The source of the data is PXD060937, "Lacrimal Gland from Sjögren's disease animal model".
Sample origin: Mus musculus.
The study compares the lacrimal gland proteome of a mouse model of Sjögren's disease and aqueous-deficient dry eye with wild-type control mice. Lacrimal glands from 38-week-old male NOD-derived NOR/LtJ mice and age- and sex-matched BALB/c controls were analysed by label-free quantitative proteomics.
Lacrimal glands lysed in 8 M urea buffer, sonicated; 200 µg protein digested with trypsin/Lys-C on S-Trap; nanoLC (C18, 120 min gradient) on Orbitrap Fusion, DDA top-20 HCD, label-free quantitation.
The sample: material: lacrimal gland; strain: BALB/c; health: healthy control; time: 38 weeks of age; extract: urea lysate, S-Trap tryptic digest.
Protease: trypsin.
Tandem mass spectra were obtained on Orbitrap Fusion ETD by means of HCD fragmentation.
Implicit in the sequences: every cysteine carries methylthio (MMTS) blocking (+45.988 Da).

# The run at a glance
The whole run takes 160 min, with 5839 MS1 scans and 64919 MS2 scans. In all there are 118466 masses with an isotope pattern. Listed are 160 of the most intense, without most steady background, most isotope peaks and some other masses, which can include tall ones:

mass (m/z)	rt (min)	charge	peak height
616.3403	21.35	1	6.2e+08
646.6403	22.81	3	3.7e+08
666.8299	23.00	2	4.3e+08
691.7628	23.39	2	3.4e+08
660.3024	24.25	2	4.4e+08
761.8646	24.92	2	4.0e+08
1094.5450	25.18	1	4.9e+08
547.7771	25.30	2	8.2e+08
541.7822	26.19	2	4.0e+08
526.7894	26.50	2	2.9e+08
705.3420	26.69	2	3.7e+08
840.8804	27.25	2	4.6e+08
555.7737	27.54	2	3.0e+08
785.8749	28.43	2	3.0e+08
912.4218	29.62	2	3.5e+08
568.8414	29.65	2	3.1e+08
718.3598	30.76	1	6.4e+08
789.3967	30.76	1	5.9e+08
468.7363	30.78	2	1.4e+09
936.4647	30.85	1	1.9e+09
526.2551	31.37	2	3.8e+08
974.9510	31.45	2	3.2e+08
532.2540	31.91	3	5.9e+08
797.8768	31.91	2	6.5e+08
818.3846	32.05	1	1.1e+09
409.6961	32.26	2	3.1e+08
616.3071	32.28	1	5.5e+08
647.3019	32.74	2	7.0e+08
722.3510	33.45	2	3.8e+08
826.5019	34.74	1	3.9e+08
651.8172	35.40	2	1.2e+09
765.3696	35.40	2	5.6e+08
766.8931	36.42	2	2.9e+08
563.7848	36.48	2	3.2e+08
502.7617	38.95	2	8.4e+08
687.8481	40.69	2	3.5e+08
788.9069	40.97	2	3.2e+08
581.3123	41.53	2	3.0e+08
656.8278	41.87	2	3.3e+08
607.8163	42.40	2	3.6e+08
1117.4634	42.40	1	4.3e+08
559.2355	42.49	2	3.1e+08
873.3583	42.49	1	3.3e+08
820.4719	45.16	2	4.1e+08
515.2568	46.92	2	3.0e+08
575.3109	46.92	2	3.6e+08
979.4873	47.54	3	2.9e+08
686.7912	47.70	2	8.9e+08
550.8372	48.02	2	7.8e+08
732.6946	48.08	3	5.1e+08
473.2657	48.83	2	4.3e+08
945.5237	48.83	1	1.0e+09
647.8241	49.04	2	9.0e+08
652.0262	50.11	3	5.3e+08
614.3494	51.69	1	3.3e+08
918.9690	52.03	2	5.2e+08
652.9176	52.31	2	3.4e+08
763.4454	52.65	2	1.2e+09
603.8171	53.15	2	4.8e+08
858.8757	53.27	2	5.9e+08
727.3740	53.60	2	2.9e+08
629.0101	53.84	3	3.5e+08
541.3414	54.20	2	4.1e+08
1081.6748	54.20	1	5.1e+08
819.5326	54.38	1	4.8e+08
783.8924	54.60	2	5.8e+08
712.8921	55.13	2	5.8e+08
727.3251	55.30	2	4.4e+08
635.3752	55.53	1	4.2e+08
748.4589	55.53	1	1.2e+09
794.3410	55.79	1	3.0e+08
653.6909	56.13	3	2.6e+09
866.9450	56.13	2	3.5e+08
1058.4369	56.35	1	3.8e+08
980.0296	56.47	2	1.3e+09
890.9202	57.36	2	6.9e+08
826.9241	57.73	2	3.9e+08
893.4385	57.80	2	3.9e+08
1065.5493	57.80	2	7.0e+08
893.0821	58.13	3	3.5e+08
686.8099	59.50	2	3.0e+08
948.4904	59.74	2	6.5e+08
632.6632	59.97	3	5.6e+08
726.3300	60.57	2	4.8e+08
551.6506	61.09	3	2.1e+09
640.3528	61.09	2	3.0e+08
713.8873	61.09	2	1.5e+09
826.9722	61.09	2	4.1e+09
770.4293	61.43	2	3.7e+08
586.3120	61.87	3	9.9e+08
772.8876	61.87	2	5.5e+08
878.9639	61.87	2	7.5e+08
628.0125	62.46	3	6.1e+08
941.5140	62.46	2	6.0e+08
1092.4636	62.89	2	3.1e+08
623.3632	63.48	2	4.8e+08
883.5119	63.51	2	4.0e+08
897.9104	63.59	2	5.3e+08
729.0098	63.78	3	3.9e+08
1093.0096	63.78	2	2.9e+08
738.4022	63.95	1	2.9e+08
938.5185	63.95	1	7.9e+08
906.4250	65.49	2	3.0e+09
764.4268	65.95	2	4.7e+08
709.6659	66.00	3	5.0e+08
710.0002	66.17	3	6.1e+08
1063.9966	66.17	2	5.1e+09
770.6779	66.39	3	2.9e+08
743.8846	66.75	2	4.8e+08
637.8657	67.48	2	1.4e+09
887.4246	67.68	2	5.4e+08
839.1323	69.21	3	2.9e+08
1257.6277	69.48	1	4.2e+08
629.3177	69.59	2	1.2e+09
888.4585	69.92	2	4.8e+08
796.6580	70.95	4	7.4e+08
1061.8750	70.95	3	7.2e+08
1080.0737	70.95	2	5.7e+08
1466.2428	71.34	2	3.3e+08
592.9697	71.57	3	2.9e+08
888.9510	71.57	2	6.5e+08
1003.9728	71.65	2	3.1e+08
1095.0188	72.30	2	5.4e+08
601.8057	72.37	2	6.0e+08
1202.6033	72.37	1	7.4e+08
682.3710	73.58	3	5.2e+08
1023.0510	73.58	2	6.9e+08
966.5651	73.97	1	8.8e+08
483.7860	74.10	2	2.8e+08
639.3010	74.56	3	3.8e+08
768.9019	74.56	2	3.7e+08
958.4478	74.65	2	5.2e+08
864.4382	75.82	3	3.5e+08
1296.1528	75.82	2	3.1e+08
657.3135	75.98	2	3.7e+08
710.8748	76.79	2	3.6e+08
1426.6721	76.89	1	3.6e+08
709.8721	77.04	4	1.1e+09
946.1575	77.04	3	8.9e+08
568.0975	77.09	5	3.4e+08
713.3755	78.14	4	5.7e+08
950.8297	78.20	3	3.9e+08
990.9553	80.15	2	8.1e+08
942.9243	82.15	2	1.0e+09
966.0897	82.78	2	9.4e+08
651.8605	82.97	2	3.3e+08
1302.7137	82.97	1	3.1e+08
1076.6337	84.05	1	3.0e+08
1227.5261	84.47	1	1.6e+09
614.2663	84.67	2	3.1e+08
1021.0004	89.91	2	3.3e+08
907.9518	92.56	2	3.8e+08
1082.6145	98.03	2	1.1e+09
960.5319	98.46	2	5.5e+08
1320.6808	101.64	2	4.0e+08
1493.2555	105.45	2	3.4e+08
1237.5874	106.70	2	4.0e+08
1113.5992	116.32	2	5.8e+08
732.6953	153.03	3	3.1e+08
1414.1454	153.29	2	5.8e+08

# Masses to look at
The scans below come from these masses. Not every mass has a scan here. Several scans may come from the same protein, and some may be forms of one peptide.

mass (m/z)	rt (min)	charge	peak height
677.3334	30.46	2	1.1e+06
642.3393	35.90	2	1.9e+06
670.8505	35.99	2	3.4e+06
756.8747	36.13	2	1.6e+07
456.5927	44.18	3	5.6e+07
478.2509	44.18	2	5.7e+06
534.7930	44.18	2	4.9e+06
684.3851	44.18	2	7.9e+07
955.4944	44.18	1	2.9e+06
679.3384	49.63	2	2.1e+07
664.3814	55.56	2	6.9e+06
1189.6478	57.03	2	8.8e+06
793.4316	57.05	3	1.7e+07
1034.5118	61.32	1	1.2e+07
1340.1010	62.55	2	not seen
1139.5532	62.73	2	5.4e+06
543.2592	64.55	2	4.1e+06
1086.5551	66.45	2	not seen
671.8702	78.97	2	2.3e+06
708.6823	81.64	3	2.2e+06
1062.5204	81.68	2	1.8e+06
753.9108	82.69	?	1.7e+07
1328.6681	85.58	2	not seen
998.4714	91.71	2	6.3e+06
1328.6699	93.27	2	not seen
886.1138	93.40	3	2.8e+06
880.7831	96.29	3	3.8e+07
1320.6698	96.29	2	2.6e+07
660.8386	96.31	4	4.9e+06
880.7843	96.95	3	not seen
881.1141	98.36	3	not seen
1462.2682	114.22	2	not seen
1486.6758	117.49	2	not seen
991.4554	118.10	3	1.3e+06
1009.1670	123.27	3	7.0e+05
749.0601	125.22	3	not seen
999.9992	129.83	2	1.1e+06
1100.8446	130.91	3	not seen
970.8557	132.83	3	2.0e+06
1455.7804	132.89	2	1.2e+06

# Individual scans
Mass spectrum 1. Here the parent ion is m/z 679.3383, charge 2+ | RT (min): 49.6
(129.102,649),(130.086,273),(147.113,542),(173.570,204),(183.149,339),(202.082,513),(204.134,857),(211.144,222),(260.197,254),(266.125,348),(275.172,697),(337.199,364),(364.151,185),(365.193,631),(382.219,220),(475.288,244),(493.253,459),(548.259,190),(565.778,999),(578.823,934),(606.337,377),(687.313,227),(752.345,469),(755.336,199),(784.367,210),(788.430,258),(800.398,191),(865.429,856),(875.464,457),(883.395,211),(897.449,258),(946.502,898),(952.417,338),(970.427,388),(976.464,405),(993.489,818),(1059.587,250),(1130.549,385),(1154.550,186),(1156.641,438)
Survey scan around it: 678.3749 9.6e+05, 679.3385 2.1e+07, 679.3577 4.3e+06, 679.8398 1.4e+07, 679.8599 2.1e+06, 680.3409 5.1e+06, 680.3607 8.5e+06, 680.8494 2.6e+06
ID: GAVHQLCQSLAGK - 99%
Labelled peaks:
y1-H2O: 129.10
y1-NH3: 130.09
y1: 147.11
y2: 204.13
internal HQ: 266.13
y3: 275.17
a4: 337.20
b4: 365.19
y5: 475.29
b5: 493.25
y10++: 565.78
b6: 606.34
y7: 752.35
b7: 755.34
y8: 865.43
b8: 883.40
b9-H2O: 952.42
b9: 970.43
y9-NH3: 976.46
y9: 993.49
y10: 1130.55
b11: 1154.55

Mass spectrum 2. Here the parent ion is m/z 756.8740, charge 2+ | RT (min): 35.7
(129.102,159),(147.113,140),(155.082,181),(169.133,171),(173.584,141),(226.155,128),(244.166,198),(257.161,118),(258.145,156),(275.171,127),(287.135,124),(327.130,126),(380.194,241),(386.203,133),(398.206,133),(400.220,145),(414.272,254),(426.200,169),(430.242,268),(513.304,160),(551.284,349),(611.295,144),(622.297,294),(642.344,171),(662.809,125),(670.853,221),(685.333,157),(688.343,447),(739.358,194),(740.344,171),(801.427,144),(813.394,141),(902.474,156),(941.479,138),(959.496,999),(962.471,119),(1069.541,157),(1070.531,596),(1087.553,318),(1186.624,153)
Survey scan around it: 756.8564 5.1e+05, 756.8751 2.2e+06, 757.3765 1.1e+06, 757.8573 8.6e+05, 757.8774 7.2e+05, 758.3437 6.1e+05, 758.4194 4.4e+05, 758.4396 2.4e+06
ID: GDGPVQGTIHFEQK - 99%
Labelled peaks:
y1-H2O: 129.10
y1: 147.11
internal GP: 155.08
y2-H2O: 257.16
y2-NH3: 258.15
y2: 275.17
internal QGT: 287.14
b4: 327.13
y3-H2O: 386.20
a5: 398.21
internal QGTI: 400.22
b5: 426.20
y4: 551.28
y11++: 642.34
y12++: 670.85
y5: 688.34
y6: 801.43
y7: 902.47
y8-H2O: 941.48
y8: 959.50
b10: 962.47
y9-H2O: 1069.54
y9-NH3: 1070.53
y9: 1087.55
y10: 1186.62

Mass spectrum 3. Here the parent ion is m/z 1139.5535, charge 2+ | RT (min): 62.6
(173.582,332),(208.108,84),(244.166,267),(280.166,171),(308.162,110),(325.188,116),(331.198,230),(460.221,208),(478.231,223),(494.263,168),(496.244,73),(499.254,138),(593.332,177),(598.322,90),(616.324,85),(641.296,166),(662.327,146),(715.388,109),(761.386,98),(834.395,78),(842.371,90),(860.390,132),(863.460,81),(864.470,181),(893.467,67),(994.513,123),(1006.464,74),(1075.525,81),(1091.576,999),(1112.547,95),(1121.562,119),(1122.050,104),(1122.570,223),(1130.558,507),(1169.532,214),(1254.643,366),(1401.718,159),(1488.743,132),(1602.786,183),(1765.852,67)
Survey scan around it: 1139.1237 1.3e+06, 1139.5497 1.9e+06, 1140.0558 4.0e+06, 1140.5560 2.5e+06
ID: QPVSTYNSFYPTSNVVYSPK - 99%
Labelled peaks:
b2-H2O: 208.11
y2: 244.17
b3-NH3: 308.16
b3: 325.19
y3: 331.20
y4: 494.26
b5-NH3: 496.24
internal PTSNV: 499.25
y5: 593.33
internal PTSNVV: 598.32
b8-NH3: 860.39
y8: 893.47
y9: 994.51
b9-H2O: 1006.46
y19++: 1075.53
y10: 1091.58
precursor-H2O++: 1130.56
b10-H2O: 1169.53
y11: 1254.64
y12: 1401.72
y13: 1488.74
y14: 1602.79
y15: 1765.85

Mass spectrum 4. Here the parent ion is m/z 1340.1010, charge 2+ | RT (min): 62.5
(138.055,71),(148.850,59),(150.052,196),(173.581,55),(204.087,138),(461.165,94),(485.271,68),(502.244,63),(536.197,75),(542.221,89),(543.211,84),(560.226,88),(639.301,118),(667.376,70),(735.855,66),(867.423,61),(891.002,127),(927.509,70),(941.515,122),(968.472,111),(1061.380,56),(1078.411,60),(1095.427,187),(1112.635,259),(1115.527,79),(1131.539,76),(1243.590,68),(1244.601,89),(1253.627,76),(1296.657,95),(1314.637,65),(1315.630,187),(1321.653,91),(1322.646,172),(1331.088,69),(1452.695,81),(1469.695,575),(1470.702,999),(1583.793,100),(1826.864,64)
ID: no peptide assigned

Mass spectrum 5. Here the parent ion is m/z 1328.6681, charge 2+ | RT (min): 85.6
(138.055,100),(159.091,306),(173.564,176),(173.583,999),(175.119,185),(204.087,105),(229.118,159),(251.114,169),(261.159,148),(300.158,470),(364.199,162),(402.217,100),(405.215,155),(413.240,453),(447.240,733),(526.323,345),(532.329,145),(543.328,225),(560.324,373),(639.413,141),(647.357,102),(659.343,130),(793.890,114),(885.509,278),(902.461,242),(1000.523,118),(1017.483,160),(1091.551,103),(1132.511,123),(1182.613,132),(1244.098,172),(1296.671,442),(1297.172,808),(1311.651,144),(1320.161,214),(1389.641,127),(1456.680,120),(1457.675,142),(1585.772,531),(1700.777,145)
ID: DLAILLGM[Oxidation]LDPVEKDDNNMPVTAR - 99%
Labelled peaks:
y1: 175.12
b2: 229.12
b3: 300.16
b4: 413.24
b5: 526.32
y5: 543.33
b6: 639.41
y8: 902.46
y9: 1017.48
y10: 1132.51
precursor-CH4SO++: 1296.67
precursor-CH4SO++ M+1: 1297.17
precursor-NH3++: 1320.16
y12: 1389.64
y14: 1585.77
y15: 1700.78

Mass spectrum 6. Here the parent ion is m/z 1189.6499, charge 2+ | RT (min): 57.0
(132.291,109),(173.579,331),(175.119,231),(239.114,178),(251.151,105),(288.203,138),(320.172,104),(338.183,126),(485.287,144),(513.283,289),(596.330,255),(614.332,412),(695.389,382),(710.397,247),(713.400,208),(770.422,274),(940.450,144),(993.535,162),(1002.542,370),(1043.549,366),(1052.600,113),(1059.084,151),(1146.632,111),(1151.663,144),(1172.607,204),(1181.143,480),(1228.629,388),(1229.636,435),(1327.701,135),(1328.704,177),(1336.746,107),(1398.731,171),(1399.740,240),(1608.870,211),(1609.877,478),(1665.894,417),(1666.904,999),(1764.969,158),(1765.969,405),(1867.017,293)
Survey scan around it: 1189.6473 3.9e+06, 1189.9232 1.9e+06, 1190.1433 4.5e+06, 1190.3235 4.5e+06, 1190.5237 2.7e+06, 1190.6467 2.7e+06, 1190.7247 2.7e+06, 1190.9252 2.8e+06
ID: YVIHTVGPIAVGQPTASQAAELR - 90%
Labelled peaks:
y1: 175.12
internal HT: 239.11
internal IH: 251.15
y2: 288.20
internal HTV-H2O: 320.17
internal HTV: 338.18
a4: 485.29
b4: 513.28
b5: 614.33
b6-H2O: 695.39
b6: 713.40
b7: 770.42
y20-NH3++: 993.54
y10: 1043.55
precursor-NH3++: 1181.14
y12: 1228.63
y12 M+1: 1229.64
y13: 1327.70
y13 M+1: 1328.70
y14: 1398.73
y14 M+1: 1399.74
y16: 1608.87
y17: 1665.89
y18: 1764.97

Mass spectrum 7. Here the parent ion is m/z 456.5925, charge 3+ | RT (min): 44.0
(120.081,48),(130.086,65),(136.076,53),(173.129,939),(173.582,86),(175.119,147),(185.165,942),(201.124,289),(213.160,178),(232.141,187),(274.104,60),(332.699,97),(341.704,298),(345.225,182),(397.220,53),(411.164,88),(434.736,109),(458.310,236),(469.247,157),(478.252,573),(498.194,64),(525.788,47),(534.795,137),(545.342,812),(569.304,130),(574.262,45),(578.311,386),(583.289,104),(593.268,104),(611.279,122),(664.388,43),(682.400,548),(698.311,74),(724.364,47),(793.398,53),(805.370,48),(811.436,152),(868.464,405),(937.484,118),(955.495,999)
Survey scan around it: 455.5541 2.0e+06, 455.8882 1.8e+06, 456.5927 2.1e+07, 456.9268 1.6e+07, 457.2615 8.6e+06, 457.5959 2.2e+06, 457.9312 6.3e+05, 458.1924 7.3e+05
ID: VISLSGEHSIIGR - 99%
Labelled peaks:
internal IS-CO: 173.13
y1: 175.12
a2: 185.17
internal IS: 201.12
b2: 213.16
y2: 232.14
internal SGE: 274.10
y6-H2O++: 332.70
y6++: 341.70
y3: 345.23
y7-H2O++: 397.22
internal SGEH: 411.16
y8++: 434.74
y4: 458.31
y9-H2O++: 469.25
y9++: 478.25
y10-H2O++: 525.79
y10++: 534.80
y5: 545.34
y11-H2O++: 569.30
y11++: 578.31
y6-H2O: 664.39
y6: 682.40
y7: 811.44
y8: 868.46
y9-H2O: 937.48
y9: 955.50

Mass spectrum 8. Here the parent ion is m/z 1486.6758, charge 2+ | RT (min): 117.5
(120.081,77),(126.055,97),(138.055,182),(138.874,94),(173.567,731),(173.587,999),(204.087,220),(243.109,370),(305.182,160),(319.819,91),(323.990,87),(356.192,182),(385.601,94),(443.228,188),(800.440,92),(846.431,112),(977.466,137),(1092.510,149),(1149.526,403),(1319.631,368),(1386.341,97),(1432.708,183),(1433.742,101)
ID: NQISPFISQMCNMLGLGDMNADQLASK - 90%
Labelled peaks:
imm F: 120.08
b2: 243.11
y3: 305.18
b3: 356.19
b4: 443.23
b7: 800.44
y8: 846.43
y9: 977.47
y10: 1092.51
y11: 1149.53
y13: 1319.63
y14: 1432.71

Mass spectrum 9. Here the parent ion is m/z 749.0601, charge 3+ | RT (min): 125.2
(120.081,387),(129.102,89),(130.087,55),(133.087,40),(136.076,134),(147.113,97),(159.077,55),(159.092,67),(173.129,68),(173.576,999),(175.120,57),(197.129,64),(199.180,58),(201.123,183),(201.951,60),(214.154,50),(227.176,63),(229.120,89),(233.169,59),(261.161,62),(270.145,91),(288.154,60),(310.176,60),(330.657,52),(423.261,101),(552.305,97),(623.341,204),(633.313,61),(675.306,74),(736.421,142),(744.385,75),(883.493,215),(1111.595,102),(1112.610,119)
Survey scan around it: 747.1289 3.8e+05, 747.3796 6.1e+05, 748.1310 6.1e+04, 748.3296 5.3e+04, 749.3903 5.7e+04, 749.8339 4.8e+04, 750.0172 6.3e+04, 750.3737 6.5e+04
ID: SSLFEELQSLDIFLAELYK - 98%
Labelled peaks:
imm F: 120.08
y1-H2O: 129.10
y1-NH3: 130.09
imm Y: 136.08
y1: 147.11
internal SL-CO: 173.13
internal SL: 201.12
internal LD: 229.12
internal LF: 261.16
b3-H2O: 270.15
b3: 288.15
y2: 310.18
y3: 423.26
y4: 552.31
y5: 623.34
b6-H2O: 675.31
y6: 736.42
y7: 883.49
y9: 1111.60

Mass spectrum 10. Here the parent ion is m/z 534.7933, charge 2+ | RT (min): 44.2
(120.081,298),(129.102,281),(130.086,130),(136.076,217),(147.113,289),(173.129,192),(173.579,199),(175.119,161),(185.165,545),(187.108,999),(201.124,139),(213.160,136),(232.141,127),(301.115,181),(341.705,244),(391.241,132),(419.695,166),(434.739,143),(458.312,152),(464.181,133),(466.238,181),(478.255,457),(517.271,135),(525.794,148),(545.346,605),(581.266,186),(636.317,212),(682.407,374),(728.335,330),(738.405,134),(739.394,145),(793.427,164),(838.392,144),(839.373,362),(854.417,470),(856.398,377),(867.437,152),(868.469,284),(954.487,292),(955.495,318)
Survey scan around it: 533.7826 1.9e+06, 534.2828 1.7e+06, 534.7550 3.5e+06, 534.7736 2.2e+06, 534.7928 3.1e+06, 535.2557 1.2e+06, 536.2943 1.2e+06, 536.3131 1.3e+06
Compared with scan 7, the neutral mass is about 299.18 Da lighter. The two peak together, so the shorter may have broken off the longer in the ion source. Recurring here: scan 7's y4, y5, y6, y6++, y8, y8++, y9 and y9++.
ID: LSGEHSIIGR - 99%
Labelled peaks:
a2: 173.13
y1: 175.12
b2: 201.12
y2: 232.14
y6++: 341.71
y8++: 434.74
y4: 458.31
y9++: 478.26
precursor-H2O++: 525.79
y5: 545.35
y6: 682.41
y7-H2O: 793.43
y8: 868.47
y9: 955.50

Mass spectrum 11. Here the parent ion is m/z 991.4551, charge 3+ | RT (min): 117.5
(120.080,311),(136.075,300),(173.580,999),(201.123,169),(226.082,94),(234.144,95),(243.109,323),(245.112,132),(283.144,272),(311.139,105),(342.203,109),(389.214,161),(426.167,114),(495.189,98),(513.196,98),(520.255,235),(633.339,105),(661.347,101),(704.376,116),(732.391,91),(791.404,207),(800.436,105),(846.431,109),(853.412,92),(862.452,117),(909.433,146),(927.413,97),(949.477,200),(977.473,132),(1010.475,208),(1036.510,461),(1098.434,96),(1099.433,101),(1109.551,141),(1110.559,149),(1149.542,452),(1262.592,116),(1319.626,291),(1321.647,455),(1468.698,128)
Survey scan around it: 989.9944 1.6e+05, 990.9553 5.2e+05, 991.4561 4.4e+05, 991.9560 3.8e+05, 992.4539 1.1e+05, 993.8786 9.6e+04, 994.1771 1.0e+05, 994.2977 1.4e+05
Same neutral mass as scan 8, at another charge and at about the same time. Recurring here: scan 8's b2, b7, y8, y9 and y13.
ID: NQISPFISQMCNMLGLGDMNADQLASK - 90%
Labelled peaks:
imm F: 120.08
y4-NH3++: 201.12
b2-NH3: 226.08
y2: 234.14
b2: 243.11
y6: 661.35
y7: 732.39
b7: 800.44
y8: 846.43
y9: 977.47
y12: 1262.59
y13: 1319.63
Another precursor seems to contribute: YFDSFGDLSSASAIMGNAK, charge 2, m/z 990.95; its peaks: b2 311.14, y4 389.21, b3 426.17, b4 513.20, y5 520.26, y6 633.34, y7 704.38, y8 791.40, y10 949.48, y11 1036.51, y14 1321.65

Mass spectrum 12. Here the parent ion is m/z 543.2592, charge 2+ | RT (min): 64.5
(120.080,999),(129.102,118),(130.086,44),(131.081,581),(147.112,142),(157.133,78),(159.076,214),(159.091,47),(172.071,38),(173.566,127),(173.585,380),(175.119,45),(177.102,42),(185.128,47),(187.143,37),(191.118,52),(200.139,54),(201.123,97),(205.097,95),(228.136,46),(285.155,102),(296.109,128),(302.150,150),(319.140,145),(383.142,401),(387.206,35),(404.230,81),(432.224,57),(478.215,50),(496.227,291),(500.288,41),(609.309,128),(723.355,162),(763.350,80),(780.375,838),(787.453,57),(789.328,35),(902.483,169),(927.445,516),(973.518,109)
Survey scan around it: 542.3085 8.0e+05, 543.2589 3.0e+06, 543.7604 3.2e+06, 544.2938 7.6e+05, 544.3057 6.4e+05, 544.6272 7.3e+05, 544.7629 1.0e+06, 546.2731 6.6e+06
ID: SAVGKM[Oxidation]LSCK - 99%
Labelled peaks:
y1-H2O: 129.10
y1-NH3: 130.09
a2: 131.08
y1: 147.11
b2: 159.08
internal AVG: 228.14
y2: 296.11
y3: 383.14
internal VGKM[Oxidation]: 432.22
y4-H2O: 478.22
y4: 496.23
y8: 927.45

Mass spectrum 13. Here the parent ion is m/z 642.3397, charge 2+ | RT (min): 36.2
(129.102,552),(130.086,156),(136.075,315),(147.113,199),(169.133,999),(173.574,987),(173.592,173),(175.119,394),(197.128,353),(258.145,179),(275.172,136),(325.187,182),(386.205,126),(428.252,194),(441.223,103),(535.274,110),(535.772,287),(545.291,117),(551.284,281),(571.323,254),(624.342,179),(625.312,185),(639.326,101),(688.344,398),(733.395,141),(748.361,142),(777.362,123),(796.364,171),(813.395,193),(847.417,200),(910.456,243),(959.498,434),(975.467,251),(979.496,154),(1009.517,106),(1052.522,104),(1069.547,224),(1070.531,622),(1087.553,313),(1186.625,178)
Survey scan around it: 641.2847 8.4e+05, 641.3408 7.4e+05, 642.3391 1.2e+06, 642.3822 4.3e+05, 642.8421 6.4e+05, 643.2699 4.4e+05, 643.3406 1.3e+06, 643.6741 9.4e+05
Compared with scan 2, this peptide measures about 229.07 Da lighter. The peaks in common include scan 2's y1, y2, y4, y5, y8, y9 and y10. Moved by the same mass: scan 2's b5 to 197.13 (b2 here), b10 to 733.40 (b7 here).
ID: PVQGTIHFEQK - 99%
Labelled peaks:
y1-H2O: 129.10
y1-NH3: 130.09
y1: 147.11
a2: 169.13
b2: 197.13
y2-NH3: 258.15
y2: 275.17
b3: 325.19
y3-H2O: 386.21
y9-H2O++: 535.27
y9-NH3++: 535.77
y4: 551.28
y5: 688.34
b7: 733.40
y8: 959.50
b9: 1009.52
y9-H2O: 1069.55
y9-NH3: 1070.53
y9: 1087.55
y10: 1186.63

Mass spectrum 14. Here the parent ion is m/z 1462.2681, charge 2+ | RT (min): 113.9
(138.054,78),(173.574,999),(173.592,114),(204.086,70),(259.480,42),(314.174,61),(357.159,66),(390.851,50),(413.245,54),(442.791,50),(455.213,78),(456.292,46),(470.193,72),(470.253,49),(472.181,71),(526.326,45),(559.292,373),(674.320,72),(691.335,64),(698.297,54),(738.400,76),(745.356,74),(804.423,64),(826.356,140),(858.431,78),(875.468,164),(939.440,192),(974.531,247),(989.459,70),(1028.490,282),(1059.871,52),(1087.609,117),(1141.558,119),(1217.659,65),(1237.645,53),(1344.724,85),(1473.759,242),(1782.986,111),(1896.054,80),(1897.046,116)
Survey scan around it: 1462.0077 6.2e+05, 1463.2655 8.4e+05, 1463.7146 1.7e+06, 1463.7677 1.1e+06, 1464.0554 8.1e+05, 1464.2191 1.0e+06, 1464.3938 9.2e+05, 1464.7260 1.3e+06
ID: HVPEEVLAVLEQEPIVLPAWDPMGALA - 90%
Labelled peaks:
internal PMGA: 357.16
internal VPEE: 455.21
y6: 559.29
y7: 674.32
b6: 691.34
internal PAWDPM: 698.30
b7: 804.42
b8: 875.47
b9: 974.53
y10: 1028.49
b10: 1087.61
y11: 1141.56
b12: 1344.72
b13: 1473.76
b16: 1782.99
b17: 1896.05
b17 M+1: 1897.05

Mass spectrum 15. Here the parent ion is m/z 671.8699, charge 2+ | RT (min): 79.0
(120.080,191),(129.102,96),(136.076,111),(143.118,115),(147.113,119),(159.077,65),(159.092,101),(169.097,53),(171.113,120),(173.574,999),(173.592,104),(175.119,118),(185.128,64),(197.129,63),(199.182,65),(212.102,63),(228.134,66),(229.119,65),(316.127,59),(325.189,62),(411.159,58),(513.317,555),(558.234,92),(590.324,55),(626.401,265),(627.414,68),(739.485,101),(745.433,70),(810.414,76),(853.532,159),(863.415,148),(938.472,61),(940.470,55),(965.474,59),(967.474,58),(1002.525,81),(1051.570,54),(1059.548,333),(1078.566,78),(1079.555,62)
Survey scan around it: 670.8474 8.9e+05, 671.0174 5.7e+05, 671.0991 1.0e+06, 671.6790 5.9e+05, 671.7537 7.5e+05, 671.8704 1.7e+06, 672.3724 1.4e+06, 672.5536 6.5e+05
ID: GLLGCNIIPLQR - 99%
Labelled peaks:
a2: 143.12
b2: 171.11
y1: 175.12
y4: 513.32
y5: 626.40
y6: 739.49
y7: 853.53
y8: 1002.53
y9: 1059.55

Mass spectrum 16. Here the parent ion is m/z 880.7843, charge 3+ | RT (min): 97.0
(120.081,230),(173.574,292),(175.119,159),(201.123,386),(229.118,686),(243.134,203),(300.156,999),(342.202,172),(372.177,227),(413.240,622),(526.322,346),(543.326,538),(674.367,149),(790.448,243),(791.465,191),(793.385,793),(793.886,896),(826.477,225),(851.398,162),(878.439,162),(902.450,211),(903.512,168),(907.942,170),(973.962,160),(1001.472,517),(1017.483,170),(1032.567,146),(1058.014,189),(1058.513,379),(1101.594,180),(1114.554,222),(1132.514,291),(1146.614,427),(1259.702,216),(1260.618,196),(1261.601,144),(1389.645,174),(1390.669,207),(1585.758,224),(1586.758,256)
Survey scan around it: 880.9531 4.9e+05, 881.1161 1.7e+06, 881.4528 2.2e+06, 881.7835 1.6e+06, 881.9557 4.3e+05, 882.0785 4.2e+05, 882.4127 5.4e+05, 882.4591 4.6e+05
Relative to scan 5, the neutral mass is about 15.99 Da lighter. Recurring here: scan 5's b5, y1, y5, y8, y9, y10, y12 and y14.
ID: DLAILLGMLDPVEKDDNNMPVTAR - 99%
Labelled peaks:
y1: 175.12
a2: 201.12
b2: 229.12
b3: 300.16
b4: 413.24
b5: 526.32
y5: 543.33
y6: 674.37
y14++: 793.39
y14++ M+1: 793.89
y8: 902.45
y18++: 1001.47
y9: 1017.48
y19++: 1058.01
y19++ M+1: 1058.51
y20++: 1114.55
y10: 1132.51
y12: 1389.65
y14: 1585.76
y14 M+1: 1586.76

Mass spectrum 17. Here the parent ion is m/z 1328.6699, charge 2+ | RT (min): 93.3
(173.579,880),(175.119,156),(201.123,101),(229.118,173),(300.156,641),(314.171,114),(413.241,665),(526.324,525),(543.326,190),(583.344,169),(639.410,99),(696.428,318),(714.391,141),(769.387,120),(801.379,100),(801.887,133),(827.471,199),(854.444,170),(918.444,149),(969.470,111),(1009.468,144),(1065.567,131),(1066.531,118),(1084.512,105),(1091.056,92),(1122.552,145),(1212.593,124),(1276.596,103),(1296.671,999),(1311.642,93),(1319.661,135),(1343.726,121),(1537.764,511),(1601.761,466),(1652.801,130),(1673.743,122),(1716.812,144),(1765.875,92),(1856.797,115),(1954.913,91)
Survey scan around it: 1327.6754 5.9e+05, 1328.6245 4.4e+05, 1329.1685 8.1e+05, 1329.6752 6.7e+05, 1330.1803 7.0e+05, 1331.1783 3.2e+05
Same precursor as scan 5, but 8 min later. A modification may sit on another residue here, which would move the fragments between the two sites. The peaks in common include that scan's b2, b3, b4, b5, b6, y1 and y5.
ID: DLAILLGMLDPVEKDDNNM[Oxidation]PVTAR - 99%
Labelled peaks:
y1: 175.12
a2: 201.12
b2: 229.12
b3: 300.16
b4: 413.24
b5: 526.32
y5: 543.33
b6: 639.41
b7: 696.43
y14-CH4SO++: 769.39
y14++: 801.38
y14++ M+1: 801.89
b8: 827.47
y8-CH4SO: 854.44
y8: 918.44
y9-CH4SO: 969.47
y18++: 1009.47
y20++: 1122.55
y11-CH4SO: 1212.59
y11: 1276.60
precursor-CH4SO++: 1296.67
precursor-H2O++: 1319.66
y14-CH4SO: 1537.76
y14: 1601.76
y16-CH4SO: 1765.88

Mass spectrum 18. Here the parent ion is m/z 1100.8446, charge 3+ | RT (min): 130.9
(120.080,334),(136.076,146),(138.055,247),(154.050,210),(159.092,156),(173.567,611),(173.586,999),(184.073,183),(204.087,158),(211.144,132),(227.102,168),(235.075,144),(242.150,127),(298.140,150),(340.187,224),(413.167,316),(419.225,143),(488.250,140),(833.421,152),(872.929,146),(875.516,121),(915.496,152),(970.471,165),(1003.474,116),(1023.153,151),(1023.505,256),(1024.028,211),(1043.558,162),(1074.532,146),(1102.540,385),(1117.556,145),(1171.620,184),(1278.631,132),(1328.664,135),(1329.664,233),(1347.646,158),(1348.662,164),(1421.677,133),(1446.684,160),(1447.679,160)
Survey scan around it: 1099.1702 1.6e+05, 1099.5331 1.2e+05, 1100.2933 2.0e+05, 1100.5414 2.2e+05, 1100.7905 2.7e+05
ID: SM[Oxidation]PEADFSSWTPLEFLVETFHDWITGNK - 90%
Labelled peaks:
imm F: 120.08
imm W: 159.09
b2: 235.08
internal PEA: 298.14
internal PLE: 340.19
internal PEAD: 413.17
y4: 419.23
y7: 833.42
y8: 970.47
y17++: 1023.51
y9: 1117.56
y11: 1347.65
y12: 1446.68
y12 M+1: 1447.68

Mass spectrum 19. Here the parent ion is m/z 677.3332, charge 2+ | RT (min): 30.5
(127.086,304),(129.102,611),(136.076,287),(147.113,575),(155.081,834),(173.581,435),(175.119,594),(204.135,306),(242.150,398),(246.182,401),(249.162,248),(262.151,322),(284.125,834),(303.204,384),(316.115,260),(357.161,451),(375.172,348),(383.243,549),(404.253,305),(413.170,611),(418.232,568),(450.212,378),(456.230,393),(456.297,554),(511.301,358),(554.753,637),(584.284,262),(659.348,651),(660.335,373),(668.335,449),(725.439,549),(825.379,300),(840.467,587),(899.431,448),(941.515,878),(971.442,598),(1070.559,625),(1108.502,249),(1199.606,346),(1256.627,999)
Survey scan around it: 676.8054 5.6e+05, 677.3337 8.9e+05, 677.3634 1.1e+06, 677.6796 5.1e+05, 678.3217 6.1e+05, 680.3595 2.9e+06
ID: PGEETDTIQHVK - 99%
Labelled peaks:
a2: 127.09
y1-H2O: 129.10
y1: 147.11
b2: 155.08
internal IQ: 242.15
y2: 246.18
b3: 284.13
internal GEE: 316.12
y3: 383.24
b4: 413.17
y4: 511.30
b10++: 554.75
precursor-H2O++: 668.34
y6: 725.44
b8-H2O: 825.38
y7: 840.47
y8: 941.52
b9: 971.44
y9: 1070.56
b10: 1108.50
y10: 1199.61
y11: 1256.63

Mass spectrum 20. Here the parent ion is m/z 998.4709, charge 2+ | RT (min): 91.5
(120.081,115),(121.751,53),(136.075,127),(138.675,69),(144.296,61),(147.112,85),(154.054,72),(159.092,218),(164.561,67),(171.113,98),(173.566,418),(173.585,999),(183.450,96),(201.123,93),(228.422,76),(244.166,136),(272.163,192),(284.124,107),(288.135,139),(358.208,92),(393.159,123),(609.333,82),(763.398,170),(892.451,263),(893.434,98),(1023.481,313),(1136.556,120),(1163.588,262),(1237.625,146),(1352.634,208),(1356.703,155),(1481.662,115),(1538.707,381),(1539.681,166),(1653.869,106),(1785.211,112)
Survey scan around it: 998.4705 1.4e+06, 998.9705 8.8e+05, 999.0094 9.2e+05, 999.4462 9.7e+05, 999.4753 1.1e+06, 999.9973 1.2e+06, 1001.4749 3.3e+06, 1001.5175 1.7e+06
ID: GITWGEDTLMEYLENPK - 99%
Labelled peaks:
imm Y: 136.08
y1: 147.11
imm W: 159.09
b2: 171.11
y2: 244.17
b3: 272.16
internal TW: 288.14
y3: 358.21
y6: 763.40
y7: 892.45
y8: 1023.48
y9: 1136.56
y10: 1237.63
y11: 1352.63
y12: 1481.66
y13: 1538.71

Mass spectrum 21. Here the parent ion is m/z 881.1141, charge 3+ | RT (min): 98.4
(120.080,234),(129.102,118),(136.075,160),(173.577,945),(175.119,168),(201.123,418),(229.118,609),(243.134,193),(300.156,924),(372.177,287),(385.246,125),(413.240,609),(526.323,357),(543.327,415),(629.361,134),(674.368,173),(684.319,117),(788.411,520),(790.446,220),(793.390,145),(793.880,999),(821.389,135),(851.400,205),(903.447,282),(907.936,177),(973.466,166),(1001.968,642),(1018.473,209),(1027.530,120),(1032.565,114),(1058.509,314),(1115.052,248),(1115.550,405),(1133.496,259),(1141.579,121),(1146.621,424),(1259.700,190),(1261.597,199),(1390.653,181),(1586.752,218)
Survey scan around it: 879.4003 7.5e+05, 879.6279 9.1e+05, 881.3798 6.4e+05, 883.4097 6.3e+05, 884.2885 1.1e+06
Relative to scan 16, the neutral mass is about 0.99 Da heavier. Recurring here: that scan's b2, b3, b4, b5, y1, y5 and y6. Shifted by that mass, divided by the ion's charge: scan 16's y8 to 903.45, y9 to 1018.47, y10 to 1133.50, y14 to 1586.75, y14++ to 793.88.
ID: DLAILLGMLDPVEKDDN[Deamidated]NMPVTAR - 95%
Labelled peaks:
y1: 175.12
a2: 201.12
b2: 229.12
b3: 300.16
a4: 385.25
b4: 413.24
b5: 526.32
y5: 543.33
y6: 674.37
internal PVEKDD: 684.32
y7: 788.41
y14++: 793.88
y15++: 851.40
y8: 903.45
y16++: 907.94
y17++: 973.47
y18++: 1001.97
y9: 1018.47
y19++: 1058.51
y20++: 1115.05
y20++ M+1: 1115.55
y10: 1133.50
y11: 1261.60
y14: 1586.75

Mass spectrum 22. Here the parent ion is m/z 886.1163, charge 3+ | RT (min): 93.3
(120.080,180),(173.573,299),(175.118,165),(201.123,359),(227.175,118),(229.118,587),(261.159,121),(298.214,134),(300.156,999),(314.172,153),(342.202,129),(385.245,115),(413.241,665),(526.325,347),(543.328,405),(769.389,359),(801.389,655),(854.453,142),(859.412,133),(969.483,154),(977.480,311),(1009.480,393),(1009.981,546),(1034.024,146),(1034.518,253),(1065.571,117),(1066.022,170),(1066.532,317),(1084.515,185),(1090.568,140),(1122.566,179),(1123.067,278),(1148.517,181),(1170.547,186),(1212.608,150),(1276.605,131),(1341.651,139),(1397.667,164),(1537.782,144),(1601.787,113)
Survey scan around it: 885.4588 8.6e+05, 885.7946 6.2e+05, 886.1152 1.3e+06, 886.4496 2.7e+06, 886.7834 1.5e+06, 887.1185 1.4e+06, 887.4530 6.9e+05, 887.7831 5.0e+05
Same neutral mass as scan 17, in a different charge state and at about the same time. Shared peaks include scan 17's b5, y1, y5, y11, y14, y14++, y18++ and y20++.
ID: DLAILLGMLDPVEKDDNNM[Oxidation]PVTAR - 90%
Labelled peaks:
y1: 175.12
a2: 201.12
internal IL: 227.18
b2: 229.12
internal LAI: 298.21
b3: 300.16
a4: 385.25
b4: 413.24
b5: 526.33
y5: 543.33
y14-CH4SO++: 769.39
y14++: 801.39
y8-CH4SO: 854.45
y9-CH4SO: 969.48
y18-CH4SO++: 977.48
y18++: 1009.48
y18++ M+1: 1009.98
y19-CH4SO++: 1034.02
y19-CH4SO++ M+1: 1034.52
y19++: 1066.02
y19++ M+1: 1066.53
y10-CH4SO: 1084.52
y20-CH4SO++: 1090.57
y20++: 1122.57
y20++ M+1: 1123.07
y10: 1148.52
y11-CH4SO: 1212.61
y11: 1276.61
y12-CH4SO: 1341.65
y14-CH4SO: 1537.78
y14: 1601.79

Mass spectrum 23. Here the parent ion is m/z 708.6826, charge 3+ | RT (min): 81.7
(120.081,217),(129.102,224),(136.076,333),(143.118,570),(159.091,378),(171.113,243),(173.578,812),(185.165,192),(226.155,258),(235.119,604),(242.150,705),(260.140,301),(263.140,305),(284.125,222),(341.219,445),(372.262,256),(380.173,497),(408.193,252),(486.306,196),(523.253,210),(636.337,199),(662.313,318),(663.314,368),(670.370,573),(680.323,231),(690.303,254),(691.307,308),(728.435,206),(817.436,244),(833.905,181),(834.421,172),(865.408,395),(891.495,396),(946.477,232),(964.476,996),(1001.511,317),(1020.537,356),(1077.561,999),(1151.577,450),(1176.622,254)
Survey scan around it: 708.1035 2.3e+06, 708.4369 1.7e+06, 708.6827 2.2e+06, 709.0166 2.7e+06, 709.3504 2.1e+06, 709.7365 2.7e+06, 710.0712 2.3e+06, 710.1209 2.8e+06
Relative to scan 20, this peptide measures about 128.10 Da heavier. Recurring here: scan 20's b2. Moved by the same mass: scan 20's y2 to 372.26 (y3 here), y3 to 486.31 (y4 here), y6 to 891.50 (y7 here), y7 to 1020.54 (y8 here), y8 to 1151.58 (y9 here).
ID: GITWGEDTLMEYLENPKK - 90%
Labelled peaks:
y1-H2O: 129.10
imm Y: 136.08
a2: 143.12
imm W: 159.09
b2: 171.11
y3: 372.26
y4: 486.31
y6: 728.44
y14++: 833.91
y7: 891.50
y8: 1020.54
y9: 1151.58
Another precursor seems to contribute: GALVIVNDLGGDFK, charge 2, m/z 709.39; its peaks: b3 242.15, b4 341.22, y5 523.25, y6 636.34, y8 865.41, y9 964.48, y10 1077.56, y11 1176.62

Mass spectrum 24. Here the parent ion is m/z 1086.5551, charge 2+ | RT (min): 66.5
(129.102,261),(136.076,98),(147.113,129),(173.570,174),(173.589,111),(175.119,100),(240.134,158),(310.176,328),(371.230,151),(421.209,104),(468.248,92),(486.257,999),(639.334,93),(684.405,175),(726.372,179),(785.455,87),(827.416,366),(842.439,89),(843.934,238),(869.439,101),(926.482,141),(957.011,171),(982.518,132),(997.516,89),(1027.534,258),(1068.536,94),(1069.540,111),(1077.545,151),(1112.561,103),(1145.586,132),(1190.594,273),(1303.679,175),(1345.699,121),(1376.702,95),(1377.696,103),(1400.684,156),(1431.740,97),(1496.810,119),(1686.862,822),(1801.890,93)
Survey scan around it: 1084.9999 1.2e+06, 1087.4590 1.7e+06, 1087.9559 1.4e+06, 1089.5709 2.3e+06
ID: KEIDPGTQLYTVTSSLEYK - 99%
Labelled peaks:
y1-H2O: 129.10
imm Y: 136.08
y1: 147.11
b2-H2O: 240.13
y2: 310.18
b3: 371.23
y3-H2O: 421.21
b4-H2O: 468.25
b4: 486.26
y5: 639.33
y6: 726.37
y7: 827.42
y15++: 843.93
b8: 869.44
y8: 926.48
b9: 982.52
y9: 1027.53
precursor-H2O++: 1077.55
b10: 1145.59
y10: 1190.59
y11: 1303.68
b12: 1345.70
y12: 1431.74
y15: 1686.86
y16: 1801.89

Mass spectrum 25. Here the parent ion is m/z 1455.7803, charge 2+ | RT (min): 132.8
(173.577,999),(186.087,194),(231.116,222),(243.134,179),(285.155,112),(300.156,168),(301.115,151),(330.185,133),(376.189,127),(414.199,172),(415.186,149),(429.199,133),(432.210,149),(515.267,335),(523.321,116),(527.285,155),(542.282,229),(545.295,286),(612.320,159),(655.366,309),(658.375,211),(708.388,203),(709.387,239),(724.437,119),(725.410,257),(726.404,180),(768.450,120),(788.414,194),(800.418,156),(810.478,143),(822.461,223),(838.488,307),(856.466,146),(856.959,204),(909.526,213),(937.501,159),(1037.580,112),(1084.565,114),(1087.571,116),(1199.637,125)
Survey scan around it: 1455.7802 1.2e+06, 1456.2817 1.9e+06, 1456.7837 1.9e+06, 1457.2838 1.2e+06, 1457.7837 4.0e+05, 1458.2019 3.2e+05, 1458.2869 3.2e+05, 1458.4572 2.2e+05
ID: MVVANPILAQADIDFLLGELELLGQDL - 90%
Labelled peaks:
b2: 231.12
internal VAN: 285.16
internal ADI: 300.16
internal GQD: 301.12
b3: 330.19
internal IDF: 376.19
y4-H2O: 414.20
y4-NH3: 415.19
internal GELE: 429.20
y4: 432.21
b5: 515.27
y5-H2O: 527.29
y5: 545.30
b6: 612.32
y6: 658.38
b7-NH3: 708.39
b7: 725.41
b8: 838.49
b9: 909.53
b10: 1037.58

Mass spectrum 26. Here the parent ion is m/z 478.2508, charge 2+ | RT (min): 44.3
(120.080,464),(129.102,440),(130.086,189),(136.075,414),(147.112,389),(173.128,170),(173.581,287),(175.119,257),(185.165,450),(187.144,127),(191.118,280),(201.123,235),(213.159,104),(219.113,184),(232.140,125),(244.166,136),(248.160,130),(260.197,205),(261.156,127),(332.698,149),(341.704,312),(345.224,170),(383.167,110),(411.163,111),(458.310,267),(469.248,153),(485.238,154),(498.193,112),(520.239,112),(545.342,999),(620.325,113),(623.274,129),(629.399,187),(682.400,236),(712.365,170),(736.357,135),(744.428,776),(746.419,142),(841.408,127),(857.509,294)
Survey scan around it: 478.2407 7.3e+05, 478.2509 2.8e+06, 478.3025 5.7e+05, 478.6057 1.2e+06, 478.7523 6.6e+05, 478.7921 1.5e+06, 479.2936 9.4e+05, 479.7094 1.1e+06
Compared with scan 10, this peptide measures about 113.09 Da lighter. The two peak together, so the shorter may have broken off the longer in the ion source. Shared peaks include scan 10's y1, y2, y4, y5, y6 and y6++.
ID: SGEHSIIGR - 99%
Labelled peaks:
y1: 175.12
y2: 232.14
y6-H2O++: 332.70
y6++: 341.70
y3: 345.22
a4: 383.17
b4: 411.16
y4: 458.31
precursor-H2O++: 469.25
b5: 498.19
y5: 545.34
y6: 682.40

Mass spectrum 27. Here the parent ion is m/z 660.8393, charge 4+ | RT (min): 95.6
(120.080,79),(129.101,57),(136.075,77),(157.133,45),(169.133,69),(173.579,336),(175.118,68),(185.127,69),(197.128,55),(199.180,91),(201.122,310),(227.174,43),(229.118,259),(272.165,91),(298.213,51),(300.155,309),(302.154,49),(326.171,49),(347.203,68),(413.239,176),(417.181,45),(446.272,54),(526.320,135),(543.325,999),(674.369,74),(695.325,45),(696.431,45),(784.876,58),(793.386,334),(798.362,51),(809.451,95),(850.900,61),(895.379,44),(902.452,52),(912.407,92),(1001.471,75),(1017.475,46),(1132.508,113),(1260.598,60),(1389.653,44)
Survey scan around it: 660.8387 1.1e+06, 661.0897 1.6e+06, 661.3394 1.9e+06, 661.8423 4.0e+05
The same neutral mass as scan 16, at another charge. Recurring here: scan 16's y5, y6, y8, y9, y10, y12, y14++ and y18++.
ID: DLAILLGMLDPVEKDDNNMPVTAR - 99%
Labelled peaks:
internal LA-CO: 157.13
internal PV-CO: 169.13
y1: 175.12
internal LA: 185.13
internal PV: 197.13
internal IL-CO: 199.18
a2: 201.12
internal IL: 227.17
b2: 229.12
y5++: 272.17
internal LAI: 298.21
b3: 300.16
internal LGM: 302.15
internal LDP: 326.17
y3: 347.20
b4: 413.24
internal GMLD: 417.18
y4: 446.27
b5: 526.32
y5: 543.33
y6: 674.37
y12++: 695.33
b7: 696.43
y14-NH3++: 784.88
y14++: 793.39
b8-H2O: 809.45
y15++: 850.90
y8: 902.45
y18++: 1001.47
y9: 1017.48
y10: 1132.51
y11: 1260.60
y12: 1389.65

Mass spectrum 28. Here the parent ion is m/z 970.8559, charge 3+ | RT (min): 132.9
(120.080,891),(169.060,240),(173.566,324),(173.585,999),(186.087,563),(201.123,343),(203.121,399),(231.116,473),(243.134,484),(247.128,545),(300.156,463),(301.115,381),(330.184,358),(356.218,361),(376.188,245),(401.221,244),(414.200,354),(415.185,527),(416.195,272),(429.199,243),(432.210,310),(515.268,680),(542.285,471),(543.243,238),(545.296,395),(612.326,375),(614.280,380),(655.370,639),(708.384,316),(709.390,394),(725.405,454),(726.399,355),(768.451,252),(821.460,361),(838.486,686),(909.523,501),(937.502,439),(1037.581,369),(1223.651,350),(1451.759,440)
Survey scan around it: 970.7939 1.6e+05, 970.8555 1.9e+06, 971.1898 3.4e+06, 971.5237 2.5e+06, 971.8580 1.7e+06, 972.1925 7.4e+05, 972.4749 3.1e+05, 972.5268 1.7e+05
Same neutral mass as scan 25, at another charge and at about the same time. Shared peaks include scan 25's b5, b6, b7, b8, b9, b10, y4 and y5.
ID: MVVANPILAQADIDFLLGELELLGQDL - 99%
Labelled peaks:
imm F: 120.08
internal AN: 186.09
a2: 203.12
b2: 231.12
internal EL: 243.13
y2: 247.13
internal ADI: 300.16
internal GQD: 301.12
b3: 330.18
internal LEL: 356.22
internal IDF: 376.19
b4: 401.22
y4-H2O: 414.20
y4-NH3: 415.19
internal GELE: 429.20
y4: 432.21
b5: 515.27
y5: 545.30
b6: 612.33
b7-NH3: 708.38
b7: 725.41
b8-NH3: 821.46
b8: 838.49
b9: 909.52
b10: 1037.58
b12: 1223.65
b14: 1451.76

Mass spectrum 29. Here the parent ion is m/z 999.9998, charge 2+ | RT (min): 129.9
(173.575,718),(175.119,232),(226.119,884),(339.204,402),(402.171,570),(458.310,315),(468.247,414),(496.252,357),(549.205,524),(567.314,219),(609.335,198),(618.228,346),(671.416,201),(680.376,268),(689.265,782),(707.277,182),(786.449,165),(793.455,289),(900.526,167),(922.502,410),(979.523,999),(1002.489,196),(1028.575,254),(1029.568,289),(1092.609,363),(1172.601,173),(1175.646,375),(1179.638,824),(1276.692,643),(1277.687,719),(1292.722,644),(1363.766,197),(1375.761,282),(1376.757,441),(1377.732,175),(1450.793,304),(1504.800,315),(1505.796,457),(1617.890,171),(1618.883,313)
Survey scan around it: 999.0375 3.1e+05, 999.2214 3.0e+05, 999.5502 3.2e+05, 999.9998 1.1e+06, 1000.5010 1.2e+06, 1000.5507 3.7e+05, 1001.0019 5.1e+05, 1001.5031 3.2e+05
ID: [Acetyl]-MDLM[Oxidation]SALSLGELALSFSR - 99%
Labelled peaks:
y1: 175.12
b3: 402.17
y4: 496.25
b4: 549.21
y5: 609.34
b5-H2O: 618.23
y6: 680.38
b6-H2O: 689.27
b6: 707.28
y7: 793.46
y8: 922.50
y9: 979.52
y10: 1092.61
y11: 1179.64
y12: 1292.72
y13: 1363.77
y14: 1450.79
Another precursor seems to contribute: GVPQIEVTFEIDVNGILR, charge 2, m/z 1000.04; its peaks: y4 458.31, y7 786.45, y9 1028.58, y10 1175.65, y11 1276.69, y12 1375.76, y13 1504.80, y14 1617.89

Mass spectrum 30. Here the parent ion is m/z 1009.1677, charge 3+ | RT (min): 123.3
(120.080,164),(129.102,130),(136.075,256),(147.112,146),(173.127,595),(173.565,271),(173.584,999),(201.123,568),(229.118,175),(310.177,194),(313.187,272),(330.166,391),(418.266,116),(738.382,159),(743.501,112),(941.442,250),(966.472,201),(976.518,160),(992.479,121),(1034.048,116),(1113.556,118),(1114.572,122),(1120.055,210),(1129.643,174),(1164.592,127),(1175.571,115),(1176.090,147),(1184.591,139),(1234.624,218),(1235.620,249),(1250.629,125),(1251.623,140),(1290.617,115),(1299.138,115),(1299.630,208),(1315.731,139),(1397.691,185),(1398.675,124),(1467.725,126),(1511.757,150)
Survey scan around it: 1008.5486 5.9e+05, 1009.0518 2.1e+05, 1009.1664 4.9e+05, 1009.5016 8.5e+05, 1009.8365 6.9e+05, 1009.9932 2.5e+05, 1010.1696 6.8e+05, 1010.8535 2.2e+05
ID: TVEVETQGDDLQSLLFHFLDEWLYK - 99%
Labelled peaks:
imm F: 120.08
y1-H2O: 129.10
imm Y: 136.08
y1: 147.11
a2: 173.13
b2: 201.12
internal VE: 229.12
y2: 310.18
b3: 330.17
y5: 738.38
y15++: 976.52
y16++: 1034.05
y8: 1113.56
y18++: 1120.06
y19-NH3++: 1175.57
y20++: 1234.62
y9: 1250.63
y9 M+1: 1251.62
y21-NH3++: 1290.62
y21++: 1299.14
y21++ M+1: 1299.63
y10: 1397.69

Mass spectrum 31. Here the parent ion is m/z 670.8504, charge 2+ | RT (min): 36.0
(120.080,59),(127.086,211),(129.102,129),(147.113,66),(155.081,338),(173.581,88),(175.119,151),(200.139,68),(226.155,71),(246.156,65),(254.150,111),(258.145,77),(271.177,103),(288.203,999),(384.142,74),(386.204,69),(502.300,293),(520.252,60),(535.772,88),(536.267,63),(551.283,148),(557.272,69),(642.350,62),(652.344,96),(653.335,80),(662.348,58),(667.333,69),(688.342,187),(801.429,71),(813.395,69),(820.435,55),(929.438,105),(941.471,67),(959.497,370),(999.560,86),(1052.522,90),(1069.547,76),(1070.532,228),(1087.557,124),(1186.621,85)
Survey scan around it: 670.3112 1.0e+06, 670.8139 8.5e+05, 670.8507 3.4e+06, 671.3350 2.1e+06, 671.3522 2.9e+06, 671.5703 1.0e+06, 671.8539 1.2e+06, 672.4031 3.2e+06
Compared with scan 13, this peptide measures about 57.02 Da heavier. Shared peaks include scan 13's y1, y4, y5, y8, y9 and y10. Shifted by that mass: scan 13's b2 to 254.15 (b3 here).
ID: GPVQGTIHFEQK - 99%
Labelled peaks:
imm F: 120.08
a2: 127.09
y1-H2O: 129.10
y1: 147.11
b2: 155.08
a3: 226.16
b3: 254.15
y2-NH3: 258.15
y3-H2O: 386.20
y9-NH3++: 535.77
y4: 551.28
y11++: 642.35
precursor-NH3++: 662.35
y5: 688.34
y6: 801.43
y8: 959.50
y9-H2O: 1069.55
y9-NH3: 1070.53
y9: 1087.56
y10: 1186.62

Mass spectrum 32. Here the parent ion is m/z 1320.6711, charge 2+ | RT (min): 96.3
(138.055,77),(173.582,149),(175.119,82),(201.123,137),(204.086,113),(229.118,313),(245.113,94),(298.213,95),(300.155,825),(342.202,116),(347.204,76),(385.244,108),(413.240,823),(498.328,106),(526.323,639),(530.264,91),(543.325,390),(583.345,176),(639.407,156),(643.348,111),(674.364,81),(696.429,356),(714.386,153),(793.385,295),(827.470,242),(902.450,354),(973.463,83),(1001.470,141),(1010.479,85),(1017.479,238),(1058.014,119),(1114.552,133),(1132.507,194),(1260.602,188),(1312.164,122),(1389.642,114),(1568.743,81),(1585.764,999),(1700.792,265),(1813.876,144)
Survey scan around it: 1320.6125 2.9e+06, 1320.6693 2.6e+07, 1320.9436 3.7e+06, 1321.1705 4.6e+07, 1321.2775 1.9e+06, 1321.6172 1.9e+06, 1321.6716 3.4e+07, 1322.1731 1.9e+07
Same neutral mass as scan 27, in a different charge state. Recurring here: that scan's y6, y8, y9, y10, y11, y12, y14++ and y18++.
ID: DLAILLGMLDPVEKDDNNMPVTAR - 99%
Labelled peaks:
y1: 175.12
a2: 201.12
b2: 229.12
internal LAI: 298.21
b3: 300.16
y3: 347.20
a4: 385.24
b4: 413.24
a5: 498.33
b5: 526.32
y5: 543.33
b6: 639.41
y6: 674.36
b7: 696.43
y14++: 793.39
b8: 827.47
y8: 902.45
y18++: 1001.47
y9: 1017.48
y19++: 1058.01
y20++: 1114.55
y10: 1132.51
y11: 1260.60
precursor-NH3++: 1312.16
y12: 1389.64
y14-NH3: 1568.74
y14: 1585.76
y15: 1700.79
y16: 1813.88

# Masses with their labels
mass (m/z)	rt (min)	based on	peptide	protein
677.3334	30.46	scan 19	PGEETDTIQHVK	Cpt1a
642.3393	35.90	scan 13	PVQGTIHFEQK	Sod1
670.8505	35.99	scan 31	GPVQGTIHFEQK	Sod1
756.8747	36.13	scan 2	GDGPVQGTIHFEQK	Sod1
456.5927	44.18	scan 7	VISLSGEHSIIGR	Sod1
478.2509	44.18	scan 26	SGEHSIIGR	Sod1
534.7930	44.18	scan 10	LSGEHSIIGR	Sod1
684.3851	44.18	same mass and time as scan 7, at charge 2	VISLSGEHSIIGR	Sod1
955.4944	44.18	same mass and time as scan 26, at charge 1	SGEHSIIGR	Sod1
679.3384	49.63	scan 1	GAVHQLCQSLAGK	Qdpr
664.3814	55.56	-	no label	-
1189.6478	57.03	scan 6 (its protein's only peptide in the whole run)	YVIHTVGPIAVGQPTASQAAELR	Macrod1 (rests on one peptide)
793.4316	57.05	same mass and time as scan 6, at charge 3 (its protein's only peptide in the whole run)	YVIHTVGPIAVGQPTASQAAELR	Macrod1 (rests on one peptide)
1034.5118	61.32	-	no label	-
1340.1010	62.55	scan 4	no label	-
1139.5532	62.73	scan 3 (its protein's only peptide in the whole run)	QPVSTYNSFYPTSNVVYSPK	Krtap15-1 (or a close relative), a contaminant (rests on one peptide)
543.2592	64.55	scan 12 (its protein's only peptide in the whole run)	SAVGKM[Oxidation]LSCK	Predicted gene 11100 (A0A5F8MPS3) (rests on one peptide)
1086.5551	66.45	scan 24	KEIDPGTQLYTVTSSLEYK	Alcam
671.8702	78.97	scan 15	GLLGCNIIPLQR	Psmd9
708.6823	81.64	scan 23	GITWGEDTLMEYLENPKK	Cycs
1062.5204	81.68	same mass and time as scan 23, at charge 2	GITWGEDTLMEYLENPKK	Cycs
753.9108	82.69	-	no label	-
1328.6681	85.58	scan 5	DLAILLGM[Oxidation]LDPVEKDDNNMPVTAR	Prdx6
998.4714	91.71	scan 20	GITWGEDTLMEYLENPK	Cycs
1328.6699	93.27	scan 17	DLAILLGMLDPVEKDDNNM[Oxidation]PVTAR	Prdx6
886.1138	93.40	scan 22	DLAILLGMLDPVEKDDNNM[Oxidation]PVTAR	Prdx6
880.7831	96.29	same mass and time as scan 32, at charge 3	DLAILLGMLDPVEKDDNNMPVTAR	Prdx6
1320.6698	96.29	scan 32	DLAILLGMLDPVEKDDNNMPVTAR	Prdx6
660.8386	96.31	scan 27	DLAILLGMLDPVEKDDNNMPVTAR	Prdx6
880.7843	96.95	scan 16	DLAILLGMLDPVEKDDNNMPVTAR	Prdx6
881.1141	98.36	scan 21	DLAILLGMLDPVEKDDN[Deamidated]NMPVTAR	Prdx6
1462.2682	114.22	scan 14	HVPEEVLAVLEQEPIVLPAWDPMGALA	Blmh
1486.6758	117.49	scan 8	NQISPFISQMCNMLGLGDMNADQLASK	Get3
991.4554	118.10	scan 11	NQISPFISQMCNMLGLGDMNADQLASK	Get3
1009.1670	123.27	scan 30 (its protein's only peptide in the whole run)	TVEVETQGDDLQSLLFHFLDEWLYK	Zbtb8os (rests on one peptide)
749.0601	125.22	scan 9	SSLFEELQSLDIFLAELYK	Nt5c2
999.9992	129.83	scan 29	[Acetyl]-MDLM[Oxidation]SALSLGELALSFSR	Tmem38a
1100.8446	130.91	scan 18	SM[Oxidation]PEADFSSWTPLEFLVETFHDWITGNK	Qdpr
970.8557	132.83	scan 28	MVVANPILAQADIDFLLGELELLGQDL	Csad
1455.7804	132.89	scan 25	MVVANPILAQADIDFLLGELELLGQDL	Csad

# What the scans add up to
- Scans 1 and 18: 2 peptides of Dihydropteridine reductase (Qdpr, Q8BVI4). These scans cover residues 152-164 and 190-217 of its 241 residues.
- Scans 2, 7, 10, 13, 26 and 31: 6 peptides of Superoxide dismutase [Cu-Zn] (Sod1, P08228). These scans cover residues 11-24 and 104-116 of its 154 residues.
- Scans 20 and 23: 2 peptides of Cytochrome c, somatic (Cycs, P62897). These scans cover residues 57-74 of its 105 residues.